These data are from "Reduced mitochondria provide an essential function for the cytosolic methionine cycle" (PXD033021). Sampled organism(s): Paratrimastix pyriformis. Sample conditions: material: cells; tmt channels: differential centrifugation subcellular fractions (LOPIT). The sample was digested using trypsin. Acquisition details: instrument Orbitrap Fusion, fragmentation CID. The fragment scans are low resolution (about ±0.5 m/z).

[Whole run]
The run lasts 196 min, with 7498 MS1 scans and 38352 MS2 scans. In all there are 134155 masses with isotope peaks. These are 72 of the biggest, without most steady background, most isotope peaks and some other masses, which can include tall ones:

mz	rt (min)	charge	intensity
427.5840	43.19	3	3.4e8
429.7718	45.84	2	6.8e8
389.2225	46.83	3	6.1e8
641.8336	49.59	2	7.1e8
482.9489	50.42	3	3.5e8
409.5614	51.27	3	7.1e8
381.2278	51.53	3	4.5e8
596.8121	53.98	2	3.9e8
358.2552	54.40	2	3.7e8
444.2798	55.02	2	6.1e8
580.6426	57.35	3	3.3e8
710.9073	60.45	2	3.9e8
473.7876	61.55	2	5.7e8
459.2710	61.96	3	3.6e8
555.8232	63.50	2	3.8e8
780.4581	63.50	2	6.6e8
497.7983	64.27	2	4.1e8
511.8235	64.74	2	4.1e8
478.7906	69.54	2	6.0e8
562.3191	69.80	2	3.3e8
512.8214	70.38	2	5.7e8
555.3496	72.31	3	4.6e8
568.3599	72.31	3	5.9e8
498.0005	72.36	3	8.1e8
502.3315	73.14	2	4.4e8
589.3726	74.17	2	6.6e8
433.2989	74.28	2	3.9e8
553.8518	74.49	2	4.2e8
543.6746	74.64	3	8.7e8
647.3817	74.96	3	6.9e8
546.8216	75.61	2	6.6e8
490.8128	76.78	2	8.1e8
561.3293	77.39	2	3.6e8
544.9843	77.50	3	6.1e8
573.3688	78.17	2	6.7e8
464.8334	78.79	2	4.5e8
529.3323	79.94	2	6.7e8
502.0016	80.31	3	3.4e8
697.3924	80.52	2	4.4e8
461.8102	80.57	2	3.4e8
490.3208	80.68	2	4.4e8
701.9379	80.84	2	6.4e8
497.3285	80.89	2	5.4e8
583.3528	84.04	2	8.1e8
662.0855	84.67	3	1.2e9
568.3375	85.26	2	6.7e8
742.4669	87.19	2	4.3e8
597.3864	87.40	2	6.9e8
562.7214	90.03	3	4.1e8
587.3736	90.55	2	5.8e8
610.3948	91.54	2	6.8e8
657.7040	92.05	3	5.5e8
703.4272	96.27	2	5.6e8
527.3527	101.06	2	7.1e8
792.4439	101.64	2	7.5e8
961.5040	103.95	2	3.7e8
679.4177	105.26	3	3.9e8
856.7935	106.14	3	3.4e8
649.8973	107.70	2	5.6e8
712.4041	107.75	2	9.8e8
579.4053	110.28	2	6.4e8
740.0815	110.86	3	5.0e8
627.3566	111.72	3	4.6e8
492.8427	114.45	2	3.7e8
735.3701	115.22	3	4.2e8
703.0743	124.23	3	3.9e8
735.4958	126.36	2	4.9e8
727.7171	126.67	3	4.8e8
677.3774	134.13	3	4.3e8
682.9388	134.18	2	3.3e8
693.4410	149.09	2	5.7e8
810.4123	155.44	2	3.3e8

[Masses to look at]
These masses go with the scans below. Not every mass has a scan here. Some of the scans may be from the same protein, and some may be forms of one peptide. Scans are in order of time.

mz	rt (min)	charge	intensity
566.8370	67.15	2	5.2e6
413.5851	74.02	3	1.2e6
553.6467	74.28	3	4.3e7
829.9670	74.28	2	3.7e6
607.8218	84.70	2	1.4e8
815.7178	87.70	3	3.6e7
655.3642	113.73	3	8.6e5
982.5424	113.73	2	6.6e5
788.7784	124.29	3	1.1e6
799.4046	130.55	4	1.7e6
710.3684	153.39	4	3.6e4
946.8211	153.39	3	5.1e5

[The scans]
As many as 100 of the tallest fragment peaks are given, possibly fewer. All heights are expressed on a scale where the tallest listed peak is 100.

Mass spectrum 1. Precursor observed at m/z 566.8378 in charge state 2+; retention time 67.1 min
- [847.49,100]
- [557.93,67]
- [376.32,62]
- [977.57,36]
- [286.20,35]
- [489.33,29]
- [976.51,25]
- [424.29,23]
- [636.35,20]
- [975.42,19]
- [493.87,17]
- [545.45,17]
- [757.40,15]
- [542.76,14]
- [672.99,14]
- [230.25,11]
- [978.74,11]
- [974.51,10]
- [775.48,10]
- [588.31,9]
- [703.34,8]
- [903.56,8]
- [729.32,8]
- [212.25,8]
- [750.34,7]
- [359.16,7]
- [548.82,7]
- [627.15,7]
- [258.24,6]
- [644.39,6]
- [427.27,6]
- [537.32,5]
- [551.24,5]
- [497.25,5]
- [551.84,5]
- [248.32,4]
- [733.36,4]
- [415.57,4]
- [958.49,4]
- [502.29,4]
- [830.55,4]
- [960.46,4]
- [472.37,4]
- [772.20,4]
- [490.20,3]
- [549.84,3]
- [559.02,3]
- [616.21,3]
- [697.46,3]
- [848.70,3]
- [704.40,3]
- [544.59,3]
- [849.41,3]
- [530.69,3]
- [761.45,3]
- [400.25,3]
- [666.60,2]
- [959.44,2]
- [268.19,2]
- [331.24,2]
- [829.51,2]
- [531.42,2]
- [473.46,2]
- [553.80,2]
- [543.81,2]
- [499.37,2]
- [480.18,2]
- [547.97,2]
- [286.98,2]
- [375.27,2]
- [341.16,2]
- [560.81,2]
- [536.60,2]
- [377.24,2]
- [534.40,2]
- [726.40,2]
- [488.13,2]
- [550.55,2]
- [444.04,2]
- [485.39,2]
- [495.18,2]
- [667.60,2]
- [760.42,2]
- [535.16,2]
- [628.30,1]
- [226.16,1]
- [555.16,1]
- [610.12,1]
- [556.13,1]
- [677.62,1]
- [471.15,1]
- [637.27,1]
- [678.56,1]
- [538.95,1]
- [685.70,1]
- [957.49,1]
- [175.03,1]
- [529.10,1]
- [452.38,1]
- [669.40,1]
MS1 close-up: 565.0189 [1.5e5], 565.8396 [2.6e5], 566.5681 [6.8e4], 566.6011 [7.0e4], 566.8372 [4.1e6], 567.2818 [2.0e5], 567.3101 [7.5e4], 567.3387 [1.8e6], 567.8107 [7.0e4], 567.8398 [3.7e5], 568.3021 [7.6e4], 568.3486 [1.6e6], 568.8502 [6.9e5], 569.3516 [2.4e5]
Labelled peaks: 258.24 (a2), 268.19 (b2-H2O), 286.20 (b2), 359.16 (y1-NH3), 376.32 (y1), 377.24 (y1 M+1), 424.29 (y5++), 472.37 (y2-NH3), 480.18 (b4-NH3), 489.33 (y2), 490.20 (y2 M+1), 497.25 (b4), 557.93 (prec-H2O++), 636.35 (y3), 637.27 (y3 M+1), 644.39 (b5), 729.32 (a6), 733.36 (y4-NH3), 750.34 (y4), 757.40 (b6), 830.55 (y5-NH3), 847.49 (y5)
Best hit: [+42.0106]-SRPNFIK[+229.1629], probable

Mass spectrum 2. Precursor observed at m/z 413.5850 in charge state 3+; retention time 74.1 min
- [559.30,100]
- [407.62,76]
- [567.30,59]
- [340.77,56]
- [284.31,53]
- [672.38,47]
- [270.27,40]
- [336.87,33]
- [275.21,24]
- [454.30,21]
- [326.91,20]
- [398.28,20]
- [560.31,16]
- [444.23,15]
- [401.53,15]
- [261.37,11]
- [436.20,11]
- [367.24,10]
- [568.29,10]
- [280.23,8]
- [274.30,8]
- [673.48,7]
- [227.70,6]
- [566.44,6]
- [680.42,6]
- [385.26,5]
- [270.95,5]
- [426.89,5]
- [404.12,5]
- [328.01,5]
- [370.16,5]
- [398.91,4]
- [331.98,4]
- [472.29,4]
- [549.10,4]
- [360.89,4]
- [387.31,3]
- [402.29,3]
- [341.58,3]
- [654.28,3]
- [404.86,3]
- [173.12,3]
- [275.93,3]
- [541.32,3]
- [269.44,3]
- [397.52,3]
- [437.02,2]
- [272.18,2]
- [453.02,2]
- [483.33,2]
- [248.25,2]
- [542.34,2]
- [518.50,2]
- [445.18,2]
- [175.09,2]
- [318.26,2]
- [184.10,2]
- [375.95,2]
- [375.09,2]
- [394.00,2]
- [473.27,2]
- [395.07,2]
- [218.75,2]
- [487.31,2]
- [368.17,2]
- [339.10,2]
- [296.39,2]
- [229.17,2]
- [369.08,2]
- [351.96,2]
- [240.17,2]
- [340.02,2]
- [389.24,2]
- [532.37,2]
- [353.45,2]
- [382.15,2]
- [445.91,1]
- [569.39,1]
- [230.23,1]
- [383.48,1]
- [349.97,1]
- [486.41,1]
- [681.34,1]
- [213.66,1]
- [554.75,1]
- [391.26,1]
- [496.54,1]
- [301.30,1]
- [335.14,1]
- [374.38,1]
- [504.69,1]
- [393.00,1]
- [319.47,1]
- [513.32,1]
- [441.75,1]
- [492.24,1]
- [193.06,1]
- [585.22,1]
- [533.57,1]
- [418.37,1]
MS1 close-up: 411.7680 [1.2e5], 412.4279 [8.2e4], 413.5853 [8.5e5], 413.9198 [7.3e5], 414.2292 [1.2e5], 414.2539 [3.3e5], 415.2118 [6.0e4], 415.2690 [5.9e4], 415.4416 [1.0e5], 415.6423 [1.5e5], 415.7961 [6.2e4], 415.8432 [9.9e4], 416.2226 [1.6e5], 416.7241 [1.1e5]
Labelled peaks: 175.09 (y1), 280.23 (y5++), 284.31 (b3++), 336.87 (y6++), 340.77 (b4++), 367.24 (b1), 368.17 (b1 M+1), 387.31 (y3), 398.28 (b5++), 407.62 (prec-H2O+++), 436.20 (b2-H2O), 437.02 (b2-H2O M+1), 444.23 (y4), 445.18 (y4 M+1), 454.30 (b2), 559.30 (y5), 560.31 (y5 M+1), 567.30 (b3), 568.29 (b3 M+1), 672.38 (y6), 673.48 (y6 M+1), 680.42 (b4), 681.34 (b4 M+1)
Best hit: [+229.1629]-HSLLDGIVR, secure

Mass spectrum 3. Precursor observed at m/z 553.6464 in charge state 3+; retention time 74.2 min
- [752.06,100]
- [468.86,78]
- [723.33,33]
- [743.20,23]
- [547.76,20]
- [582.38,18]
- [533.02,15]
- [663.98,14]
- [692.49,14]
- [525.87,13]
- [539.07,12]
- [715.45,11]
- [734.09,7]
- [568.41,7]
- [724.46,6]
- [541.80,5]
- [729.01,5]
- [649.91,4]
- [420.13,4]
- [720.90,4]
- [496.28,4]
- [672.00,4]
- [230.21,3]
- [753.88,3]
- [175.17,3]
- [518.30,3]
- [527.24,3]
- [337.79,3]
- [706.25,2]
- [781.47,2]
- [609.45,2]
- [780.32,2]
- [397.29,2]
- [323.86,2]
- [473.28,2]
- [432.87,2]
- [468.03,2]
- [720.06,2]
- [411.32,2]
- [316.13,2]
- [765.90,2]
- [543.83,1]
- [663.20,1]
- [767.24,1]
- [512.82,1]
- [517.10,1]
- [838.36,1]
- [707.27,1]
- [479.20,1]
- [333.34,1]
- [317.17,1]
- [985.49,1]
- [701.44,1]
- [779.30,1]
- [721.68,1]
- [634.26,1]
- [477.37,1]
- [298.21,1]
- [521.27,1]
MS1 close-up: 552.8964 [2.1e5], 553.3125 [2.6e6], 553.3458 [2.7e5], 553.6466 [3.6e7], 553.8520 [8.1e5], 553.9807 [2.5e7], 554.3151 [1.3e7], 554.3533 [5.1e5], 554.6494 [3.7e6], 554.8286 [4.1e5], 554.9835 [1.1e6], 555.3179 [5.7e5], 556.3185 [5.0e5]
Labelled peaks: 175.17 (y1), 337.79 (b2++), 468.86 (b4++), 496.28 (y4), 525.87 (b5++), 547.76 (prec-H2O+++), 582.38 (b6++), 609.45 (y5), 663.98 (b7++), 672.00 (y9++), 692.49 (b8++), 723.33 (y6), 724.46 (y6 M+1), 734.09 (b9-H2O++), 743.20 (b9++)
Best hit: [+229.1629]-SK[+229.1629]FDNLYGTR, secure

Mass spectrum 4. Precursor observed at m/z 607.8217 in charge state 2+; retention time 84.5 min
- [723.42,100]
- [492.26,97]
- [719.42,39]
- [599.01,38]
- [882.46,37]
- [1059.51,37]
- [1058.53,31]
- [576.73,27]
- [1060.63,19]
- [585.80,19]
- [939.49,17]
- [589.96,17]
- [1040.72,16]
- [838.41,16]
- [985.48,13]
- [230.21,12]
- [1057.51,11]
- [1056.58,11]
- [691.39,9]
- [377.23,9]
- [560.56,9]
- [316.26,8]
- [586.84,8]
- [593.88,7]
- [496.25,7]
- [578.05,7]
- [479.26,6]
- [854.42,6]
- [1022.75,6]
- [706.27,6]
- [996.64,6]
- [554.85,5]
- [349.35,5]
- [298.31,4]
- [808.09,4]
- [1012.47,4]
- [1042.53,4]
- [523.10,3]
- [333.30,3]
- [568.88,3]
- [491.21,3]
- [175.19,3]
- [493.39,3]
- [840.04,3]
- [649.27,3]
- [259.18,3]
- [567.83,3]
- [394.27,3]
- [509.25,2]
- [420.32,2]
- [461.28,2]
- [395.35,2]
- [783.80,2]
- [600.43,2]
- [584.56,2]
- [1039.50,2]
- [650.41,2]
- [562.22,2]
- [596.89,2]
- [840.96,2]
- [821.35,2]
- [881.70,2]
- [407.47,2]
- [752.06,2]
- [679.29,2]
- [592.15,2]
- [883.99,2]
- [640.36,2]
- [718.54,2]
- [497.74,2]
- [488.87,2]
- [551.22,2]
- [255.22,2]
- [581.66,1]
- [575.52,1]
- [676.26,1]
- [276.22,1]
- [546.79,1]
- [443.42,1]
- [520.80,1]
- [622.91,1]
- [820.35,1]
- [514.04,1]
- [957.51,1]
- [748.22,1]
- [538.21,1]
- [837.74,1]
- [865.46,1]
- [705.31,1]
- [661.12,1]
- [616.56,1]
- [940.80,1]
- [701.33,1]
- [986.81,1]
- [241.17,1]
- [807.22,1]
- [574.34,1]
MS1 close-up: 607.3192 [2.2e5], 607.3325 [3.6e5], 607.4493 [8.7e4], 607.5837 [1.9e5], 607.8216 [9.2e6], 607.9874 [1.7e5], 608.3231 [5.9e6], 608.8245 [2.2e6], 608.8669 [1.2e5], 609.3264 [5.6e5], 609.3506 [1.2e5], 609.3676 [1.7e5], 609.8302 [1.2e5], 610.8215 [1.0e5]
Against scan 3, the neutral mass is about 444.29 Da lighter. Shared peaks include scan 3's y1, y4 and y6.
Labelled peaks: 175.19 (y1), 259.18 (y2-NH3), 316.26 (y3-NH3), 333.30 (y3), 349.35 (a1), 377.23 (b1), 479.26 (y4-NH3), 492.26 (b2), 493.39 (b2 M+1), 496.25 (y4), 599.01 (prec-H2O++), 691.39 (a4), 706.27 (y6-NH3), 719.42 (b4), 723.42 (y6), 838.41 (y7), 854.42 (a5), 882.46 (b5), 939.49 (b6), 1040.72 (b7)
Best hit: [+229.1629]-FDNLYGTR, secure

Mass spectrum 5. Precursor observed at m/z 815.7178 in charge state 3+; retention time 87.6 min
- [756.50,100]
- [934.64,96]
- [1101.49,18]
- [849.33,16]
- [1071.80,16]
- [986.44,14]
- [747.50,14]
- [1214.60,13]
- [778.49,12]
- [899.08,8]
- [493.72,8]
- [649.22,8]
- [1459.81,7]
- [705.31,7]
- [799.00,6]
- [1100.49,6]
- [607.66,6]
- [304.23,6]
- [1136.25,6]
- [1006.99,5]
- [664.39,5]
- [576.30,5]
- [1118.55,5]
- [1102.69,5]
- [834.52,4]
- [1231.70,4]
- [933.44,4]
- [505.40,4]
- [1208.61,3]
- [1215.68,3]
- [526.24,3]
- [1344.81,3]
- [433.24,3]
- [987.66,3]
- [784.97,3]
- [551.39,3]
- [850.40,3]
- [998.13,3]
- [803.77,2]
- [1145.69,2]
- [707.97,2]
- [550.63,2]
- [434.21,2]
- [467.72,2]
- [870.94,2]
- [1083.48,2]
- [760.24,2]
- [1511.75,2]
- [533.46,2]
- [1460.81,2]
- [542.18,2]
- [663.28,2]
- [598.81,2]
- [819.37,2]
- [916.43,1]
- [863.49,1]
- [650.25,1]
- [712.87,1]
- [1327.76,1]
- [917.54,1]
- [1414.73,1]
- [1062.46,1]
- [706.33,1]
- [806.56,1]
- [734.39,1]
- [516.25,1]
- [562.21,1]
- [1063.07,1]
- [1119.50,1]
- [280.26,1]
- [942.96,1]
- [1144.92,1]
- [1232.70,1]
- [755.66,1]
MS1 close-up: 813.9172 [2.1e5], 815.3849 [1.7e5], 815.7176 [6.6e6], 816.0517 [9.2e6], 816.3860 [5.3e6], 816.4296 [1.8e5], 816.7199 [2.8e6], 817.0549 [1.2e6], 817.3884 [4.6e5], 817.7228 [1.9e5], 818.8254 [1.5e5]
Labelled peaks: 304.23 (y2), 433.24 (y3), 493.72 (y8++), 505.40 (b3), 551.39 (y9++), 576.30 (b4), 649.22 (y5), 650.25 (y5 M+1), 705.31 (b5), 706.33 (b5 M+1), 707.97 (y12++), 747.50 (y13-H2O++), 756.50 (y13++), 778.49 (y6), 799.00 (b13++), 834.52 (b14++), 849.33 (y7), 850.40 (y7 M+1), 899.08 (b15++), 933.44 (b16-H2O++), 934.64 (b7), 986.44 (y8), 1071.80 (b18++), 1100.49 (b9-H2O), 1101.49 (y9), 1118.55 (b9), 1119.50 (b9 M+1), 1136.25 (b19++), 1214.60 (y10), 1215.68 (y10 M+1), 1231.70 (b10), 1232.70 (b10 M+1), 1344.81 (b11), 1459.81 (b12), 1460.81 (b12 M+1)
Best hit: [+229.1629]-GFAAENDPSILDHAESEEER, secure

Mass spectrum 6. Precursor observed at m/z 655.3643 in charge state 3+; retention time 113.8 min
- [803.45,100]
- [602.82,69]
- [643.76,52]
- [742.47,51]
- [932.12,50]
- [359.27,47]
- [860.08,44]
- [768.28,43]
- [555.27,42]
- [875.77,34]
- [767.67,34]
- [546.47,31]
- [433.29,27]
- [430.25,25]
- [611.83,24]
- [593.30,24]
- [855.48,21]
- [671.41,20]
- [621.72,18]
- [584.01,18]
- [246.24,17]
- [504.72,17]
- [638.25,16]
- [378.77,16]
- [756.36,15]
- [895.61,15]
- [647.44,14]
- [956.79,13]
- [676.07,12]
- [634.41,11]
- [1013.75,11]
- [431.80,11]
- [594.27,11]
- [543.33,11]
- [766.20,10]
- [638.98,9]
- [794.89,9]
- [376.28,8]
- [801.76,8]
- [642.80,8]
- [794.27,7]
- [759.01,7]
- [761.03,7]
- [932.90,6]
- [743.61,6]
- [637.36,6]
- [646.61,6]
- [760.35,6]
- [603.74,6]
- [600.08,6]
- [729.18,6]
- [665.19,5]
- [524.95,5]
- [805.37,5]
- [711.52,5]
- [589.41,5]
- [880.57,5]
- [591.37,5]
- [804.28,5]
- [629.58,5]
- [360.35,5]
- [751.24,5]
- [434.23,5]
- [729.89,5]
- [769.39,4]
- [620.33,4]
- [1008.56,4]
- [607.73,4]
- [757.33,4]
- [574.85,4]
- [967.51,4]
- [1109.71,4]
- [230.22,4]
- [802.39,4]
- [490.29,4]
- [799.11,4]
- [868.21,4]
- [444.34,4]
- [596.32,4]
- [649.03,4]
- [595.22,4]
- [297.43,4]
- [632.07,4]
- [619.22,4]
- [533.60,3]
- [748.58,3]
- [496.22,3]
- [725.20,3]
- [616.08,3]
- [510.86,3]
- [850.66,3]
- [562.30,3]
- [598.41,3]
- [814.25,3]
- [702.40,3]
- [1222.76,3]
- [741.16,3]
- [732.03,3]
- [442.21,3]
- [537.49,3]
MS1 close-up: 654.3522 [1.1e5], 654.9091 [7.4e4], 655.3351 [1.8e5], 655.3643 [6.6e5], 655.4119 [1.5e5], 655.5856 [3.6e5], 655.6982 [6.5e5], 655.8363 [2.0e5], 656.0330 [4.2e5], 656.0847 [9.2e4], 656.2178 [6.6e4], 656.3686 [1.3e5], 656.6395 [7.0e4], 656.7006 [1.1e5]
Labelled peaks: 246.24 (y2), 359.27 (y3), 360.35 (y3 M+1), 430.25 (y4), 490.29 (a3), 504.72 (b7++), 543.33 (y5), 546.47 (b8-H2O++), 555.27 (b8++), 602.82 (b9-H2O++), 611.83 (b9++), 638.25 (b10-H2O++), 647.44 (b10++ or b4-H2O), 671.41 (y6), 742.47 (y7), 743.61 (y7 M+1), 767.67 (y14++), 768.28 (b12++), 794.89 (b13-H2O++ or b13-NH3++), 803.45 (b13++), 855.48 (y8), 860.08 (b14++), 880.57 (b6), 895.61 (b15++), 1008.56 (b7), 1222.76 (b9)
Best hit: [+229.1629]-SNSFTNQTLAQLAIAR, secure

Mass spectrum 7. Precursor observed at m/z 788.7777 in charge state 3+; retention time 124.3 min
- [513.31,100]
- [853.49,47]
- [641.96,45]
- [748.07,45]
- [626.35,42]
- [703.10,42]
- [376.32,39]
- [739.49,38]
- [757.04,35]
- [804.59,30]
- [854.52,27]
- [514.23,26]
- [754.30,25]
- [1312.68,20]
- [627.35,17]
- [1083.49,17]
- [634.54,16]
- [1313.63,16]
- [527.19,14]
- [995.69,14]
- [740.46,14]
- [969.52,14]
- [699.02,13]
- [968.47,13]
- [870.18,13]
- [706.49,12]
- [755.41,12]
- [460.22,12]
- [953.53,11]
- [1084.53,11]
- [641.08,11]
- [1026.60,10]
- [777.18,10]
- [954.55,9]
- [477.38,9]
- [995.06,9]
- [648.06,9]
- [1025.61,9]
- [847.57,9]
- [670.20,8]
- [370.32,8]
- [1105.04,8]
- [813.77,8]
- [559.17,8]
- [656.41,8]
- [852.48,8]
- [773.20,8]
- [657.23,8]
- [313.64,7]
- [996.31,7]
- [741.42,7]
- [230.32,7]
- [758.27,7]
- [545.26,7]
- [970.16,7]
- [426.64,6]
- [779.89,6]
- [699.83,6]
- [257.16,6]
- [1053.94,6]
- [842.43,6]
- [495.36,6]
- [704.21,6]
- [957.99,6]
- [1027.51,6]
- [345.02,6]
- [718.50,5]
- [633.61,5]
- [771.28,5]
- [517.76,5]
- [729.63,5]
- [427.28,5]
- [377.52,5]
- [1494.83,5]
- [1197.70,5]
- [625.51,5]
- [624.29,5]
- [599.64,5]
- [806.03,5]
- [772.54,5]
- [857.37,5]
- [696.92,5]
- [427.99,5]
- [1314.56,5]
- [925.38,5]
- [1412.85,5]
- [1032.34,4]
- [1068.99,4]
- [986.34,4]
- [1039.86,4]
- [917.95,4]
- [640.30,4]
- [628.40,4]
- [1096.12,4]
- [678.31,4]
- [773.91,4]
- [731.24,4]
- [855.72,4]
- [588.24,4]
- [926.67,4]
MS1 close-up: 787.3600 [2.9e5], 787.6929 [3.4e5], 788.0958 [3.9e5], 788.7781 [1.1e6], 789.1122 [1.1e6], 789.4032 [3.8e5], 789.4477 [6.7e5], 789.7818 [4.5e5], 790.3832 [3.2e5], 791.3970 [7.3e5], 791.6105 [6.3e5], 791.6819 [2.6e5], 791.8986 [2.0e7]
Labelled peaks: 370.32 (y4++), 376.32 (y1), 477.38 (y6++), 513.31 (y2 or b3), 624.29 (b4-NH3), 626.35 (y3), 627.35 (y3 M+1), 648.06 (b11-H2O++), 699.02 (y11++), 706.49 (b12++), 739.49 (y4), 740.46 (y4 M+1), 754.30 (b5), 755.41 (b5 M+1), 757.04 (b13++), 804.59 (b14-H2O++), 806.03 (y13++), 852.48 (y5), 853.49 (b6), 854.52 (b6 M+1), 870.18 (b15++), 953.53 (y6), 968.47 (b7), 995.06 (b17++), 1083.49 (b8), 1084.53 (b8 M+1), 1197.70 (b10), 1312.68 (b11), 1313.63 (b11 M+1)
Best hit: [+229.1629]-GPQ[+0.9840]QIVDDGGDVTLLLHK[+229.1629], uncertain; else [+229.1629]-GPQQ[+0.9840]IVDDGGDVTLLLHK[+229.1629], uncertain
The site of the modification is ambiguous.

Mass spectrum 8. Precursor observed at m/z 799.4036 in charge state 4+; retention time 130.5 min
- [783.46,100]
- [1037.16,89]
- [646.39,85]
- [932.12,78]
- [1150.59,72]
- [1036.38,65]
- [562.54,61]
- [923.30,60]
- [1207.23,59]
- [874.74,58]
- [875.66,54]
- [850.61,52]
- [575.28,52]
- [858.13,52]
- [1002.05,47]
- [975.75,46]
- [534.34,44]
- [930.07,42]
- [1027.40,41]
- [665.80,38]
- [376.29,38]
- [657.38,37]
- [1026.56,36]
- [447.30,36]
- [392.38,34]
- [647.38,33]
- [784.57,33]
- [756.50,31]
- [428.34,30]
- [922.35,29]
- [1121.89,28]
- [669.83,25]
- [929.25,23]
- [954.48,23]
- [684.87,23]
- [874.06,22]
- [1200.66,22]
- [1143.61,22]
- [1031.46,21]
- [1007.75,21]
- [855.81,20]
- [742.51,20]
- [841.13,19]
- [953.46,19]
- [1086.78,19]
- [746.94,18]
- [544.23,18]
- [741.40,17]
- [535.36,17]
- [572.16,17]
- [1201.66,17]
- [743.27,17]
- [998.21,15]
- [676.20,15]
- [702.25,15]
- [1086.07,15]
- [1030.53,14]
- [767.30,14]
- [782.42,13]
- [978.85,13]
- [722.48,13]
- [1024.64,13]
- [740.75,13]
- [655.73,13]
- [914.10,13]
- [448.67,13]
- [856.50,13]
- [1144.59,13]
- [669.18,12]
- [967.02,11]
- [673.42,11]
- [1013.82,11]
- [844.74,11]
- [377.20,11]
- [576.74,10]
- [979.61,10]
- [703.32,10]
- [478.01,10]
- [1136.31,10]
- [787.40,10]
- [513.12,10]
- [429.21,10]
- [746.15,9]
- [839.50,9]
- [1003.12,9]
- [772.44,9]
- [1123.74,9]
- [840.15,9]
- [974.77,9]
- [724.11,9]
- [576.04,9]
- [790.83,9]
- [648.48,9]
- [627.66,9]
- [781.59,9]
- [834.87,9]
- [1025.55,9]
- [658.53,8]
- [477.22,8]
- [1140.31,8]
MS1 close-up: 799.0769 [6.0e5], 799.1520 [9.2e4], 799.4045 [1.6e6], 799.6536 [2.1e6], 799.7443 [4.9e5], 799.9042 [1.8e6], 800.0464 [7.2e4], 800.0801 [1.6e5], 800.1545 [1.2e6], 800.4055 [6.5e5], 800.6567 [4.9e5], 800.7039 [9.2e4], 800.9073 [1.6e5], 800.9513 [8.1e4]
Labelled peaks: 392.38 (y7++), 428.34 (y4), 429.21 (y4 M+1), 544.23 (b3), 562.54 (y11++), 575.28 (y5), 646.39 (y6), 647.38 (y6 M+1), 657.38 (b4), 658.53 (b4 M+1), 665.80 (y18+++), 756.50 (b5), 783.46 (y7), 784.57 (y7 M+1), 850.61 (b21+++), 858.13 (b13++), 922.35 (b14++), 923.30 (b23+++), 953.46 (y9), 998.21 (y18++), 1024.64 (y10), 1025.55 (y10 M+1), 1026.56 (y19++), 1030.53 (b7), 1036.38 (b16++), 1086.07 (b17++), 1123.74 (y11), 1140.31 (y21++), 1143.61 (b8), 1144.59 (b8 M+1), 1200.66 (b9), 1201.66 (b9 M+1)
Best hit: [+229.1629]-DQAIVC[+57.0215]NIGHFDN[+0.9840]EIDVAGLHAFPGVR, probable; else [+229.1629]-DQAIVC[+57.0215]N[+0.9840]IGHFDNEIDVAGLHAFPGVR, outside chance
The site of the modification is ambiguous.

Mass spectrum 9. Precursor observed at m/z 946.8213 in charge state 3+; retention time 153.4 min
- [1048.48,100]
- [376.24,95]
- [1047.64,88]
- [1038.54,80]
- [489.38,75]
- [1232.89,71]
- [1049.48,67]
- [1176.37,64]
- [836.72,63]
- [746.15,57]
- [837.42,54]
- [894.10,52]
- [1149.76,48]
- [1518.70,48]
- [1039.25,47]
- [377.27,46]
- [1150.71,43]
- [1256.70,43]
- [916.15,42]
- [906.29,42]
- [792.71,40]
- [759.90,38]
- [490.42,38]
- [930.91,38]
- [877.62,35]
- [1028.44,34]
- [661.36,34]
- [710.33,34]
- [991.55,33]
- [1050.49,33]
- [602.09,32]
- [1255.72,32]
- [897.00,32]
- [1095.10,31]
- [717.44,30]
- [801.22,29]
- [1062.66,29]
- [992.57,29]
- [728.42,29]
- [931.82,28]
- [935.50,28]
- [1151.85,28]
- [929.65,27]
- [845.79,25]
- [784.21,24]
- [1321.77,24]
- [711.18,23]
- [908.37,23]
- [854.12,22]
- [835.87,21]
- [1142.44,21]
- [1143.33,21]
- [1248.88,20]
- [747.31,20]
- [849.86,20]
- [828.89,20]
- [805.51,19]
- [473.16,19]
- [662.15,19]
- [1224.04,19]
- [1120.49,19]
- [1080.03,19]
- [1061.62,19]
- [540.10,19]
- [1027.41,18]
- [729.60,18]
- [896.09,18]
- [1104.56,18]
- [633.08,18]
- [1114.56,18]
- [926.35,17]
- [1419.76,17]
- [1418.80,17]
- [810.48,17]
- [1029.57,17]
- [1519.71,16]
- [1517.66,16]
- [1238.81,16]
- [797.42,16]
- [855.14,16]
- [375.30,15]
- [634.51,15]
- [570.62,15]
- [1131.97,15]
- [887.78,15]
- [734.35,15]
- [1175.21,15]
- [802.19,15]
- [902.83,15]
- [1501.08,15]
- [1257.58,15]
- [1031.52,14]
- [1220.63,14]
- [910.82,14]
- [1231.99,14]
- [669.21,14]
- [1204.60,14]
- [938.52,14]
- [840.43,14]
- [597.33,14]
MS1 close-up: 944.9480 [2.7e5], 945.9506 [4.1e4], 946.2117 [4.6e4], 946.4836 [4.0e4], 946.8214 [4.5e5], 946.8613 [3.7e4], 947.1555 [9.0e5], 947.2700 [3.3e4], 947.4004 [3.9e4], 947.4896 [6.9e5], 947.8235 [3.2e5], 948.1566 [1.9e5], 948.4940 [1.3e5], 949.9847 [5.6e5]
Labelled peaks: 376.24 (y1), 473.16 (b4), 489.38 (y2), 633.08 (b5), 661.36 (y10++), 710.33 (b12++), 717.44 (y4), 728.42 (b6-H2O), 746.15 (b6), 747.31 (b6 M+1), 792.71 (y12++), 845.79 (b15++), 877.62 (y5), 896.09 (b16++), 906.29 (y14++), 938.52 (b8-H2O), 991.55 (y6), 1027.41 (b9), 1031.52 (y7-NH3), 1048.48 (y7), 1049.48 (y7 M+1), 1061.62 (b19++), 1142.44 (b10), 1149.76 (y8), 1150.71 (y8 M+1), 1220.63 (y9), 1231.99 (b22++), 1255.72 (b11), 1321.77 (y10), 1418.80 (b12), 1419.76 (b12 M+1), 1517.66 (b13)
Best hit: TLEEC[+57.0215]LPLADIYVTATGNC[+57.0215]DIIK[+229.1629], secure

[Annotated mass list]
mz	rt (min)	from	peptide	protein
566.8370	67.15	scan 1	[+42.0106]-SRPNFIK[+229.1629]	Adenosylhomocysteinase (A0ABQ8UEP3)
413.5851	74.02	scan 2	[+229.1629]-HSLLDGIVR	Adenosylhomocysteinase (A0ABQ8UEP3)
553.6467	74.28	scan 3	[+229.1629]-SK[+229.1629]FDNLYGTR	Adenosylhomocysteinase (A0ABQ8UEP3)
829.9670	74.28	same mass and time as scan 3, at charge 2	[+229.1629]-SK[+229.1629]FDNLYGTR	Adenosylhomocysteinase (A0ABQ8UEP3)
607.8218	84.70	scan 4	[+229.1629]-FDNLYGTR	Adenosylhomocysteinase (A0ABQ8UEP3)
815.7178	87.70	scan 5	[+229.1629]-GFAAENDPSILDHAESEEER	Adenosylhomocysteinase (A0ABQ8UEP3)
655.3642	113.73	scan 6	[+229.1629]-SNSFTNQTLAQLAIAR	Adenosylhomocysteinase (A0ABQ8UEP3)
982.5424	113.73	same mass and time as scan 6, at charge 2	[+229.1629]-SNSFTNQTLAQLAIAR	Adenosylhomocysteinase (A0ABQ8UEP3)
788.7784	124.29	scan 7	[+229.1629]-GPQ[+0.9840]QIVDDGGDVTLLLHK[+229.1629] (site uncertain)	Adenosylhomocysteinase (A0ABQ8UEP3)
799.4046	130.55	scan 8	[+229.1629]-DQAIVC[+57.0215]NIGHFDN[+0.9840]EIDVAGLHAFPGVR (site uncertain)	Adenosylhomocysteinase (A0ABQ8UEP3)
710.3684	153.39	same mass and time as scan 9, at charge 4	TLEEC[+57.0215]LPLADIYVTATGNC[+57.0215]DIIK[+229.1629]	Adenosylhomocysteinase (A0ABQ8UEP3)
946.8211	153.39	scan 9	TLEEC[+57.0215]LPLADIYVTATGNC[+57.0215]DIIK[+229.1629]	Adenosylhomocysteinase (A0ABQ8UEP3)

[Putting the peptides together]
- Scans 1, 2, 3, 4, 5, 6, 7, 8 and 9: 9 peptides of Adenosylhomocysteinase (PAPYR_7721, A0ABQ8UEP3). These scans cover residues 2-8, 123-160, 221-239, 295-317, 326-352 and 394-409 of its 466 residues.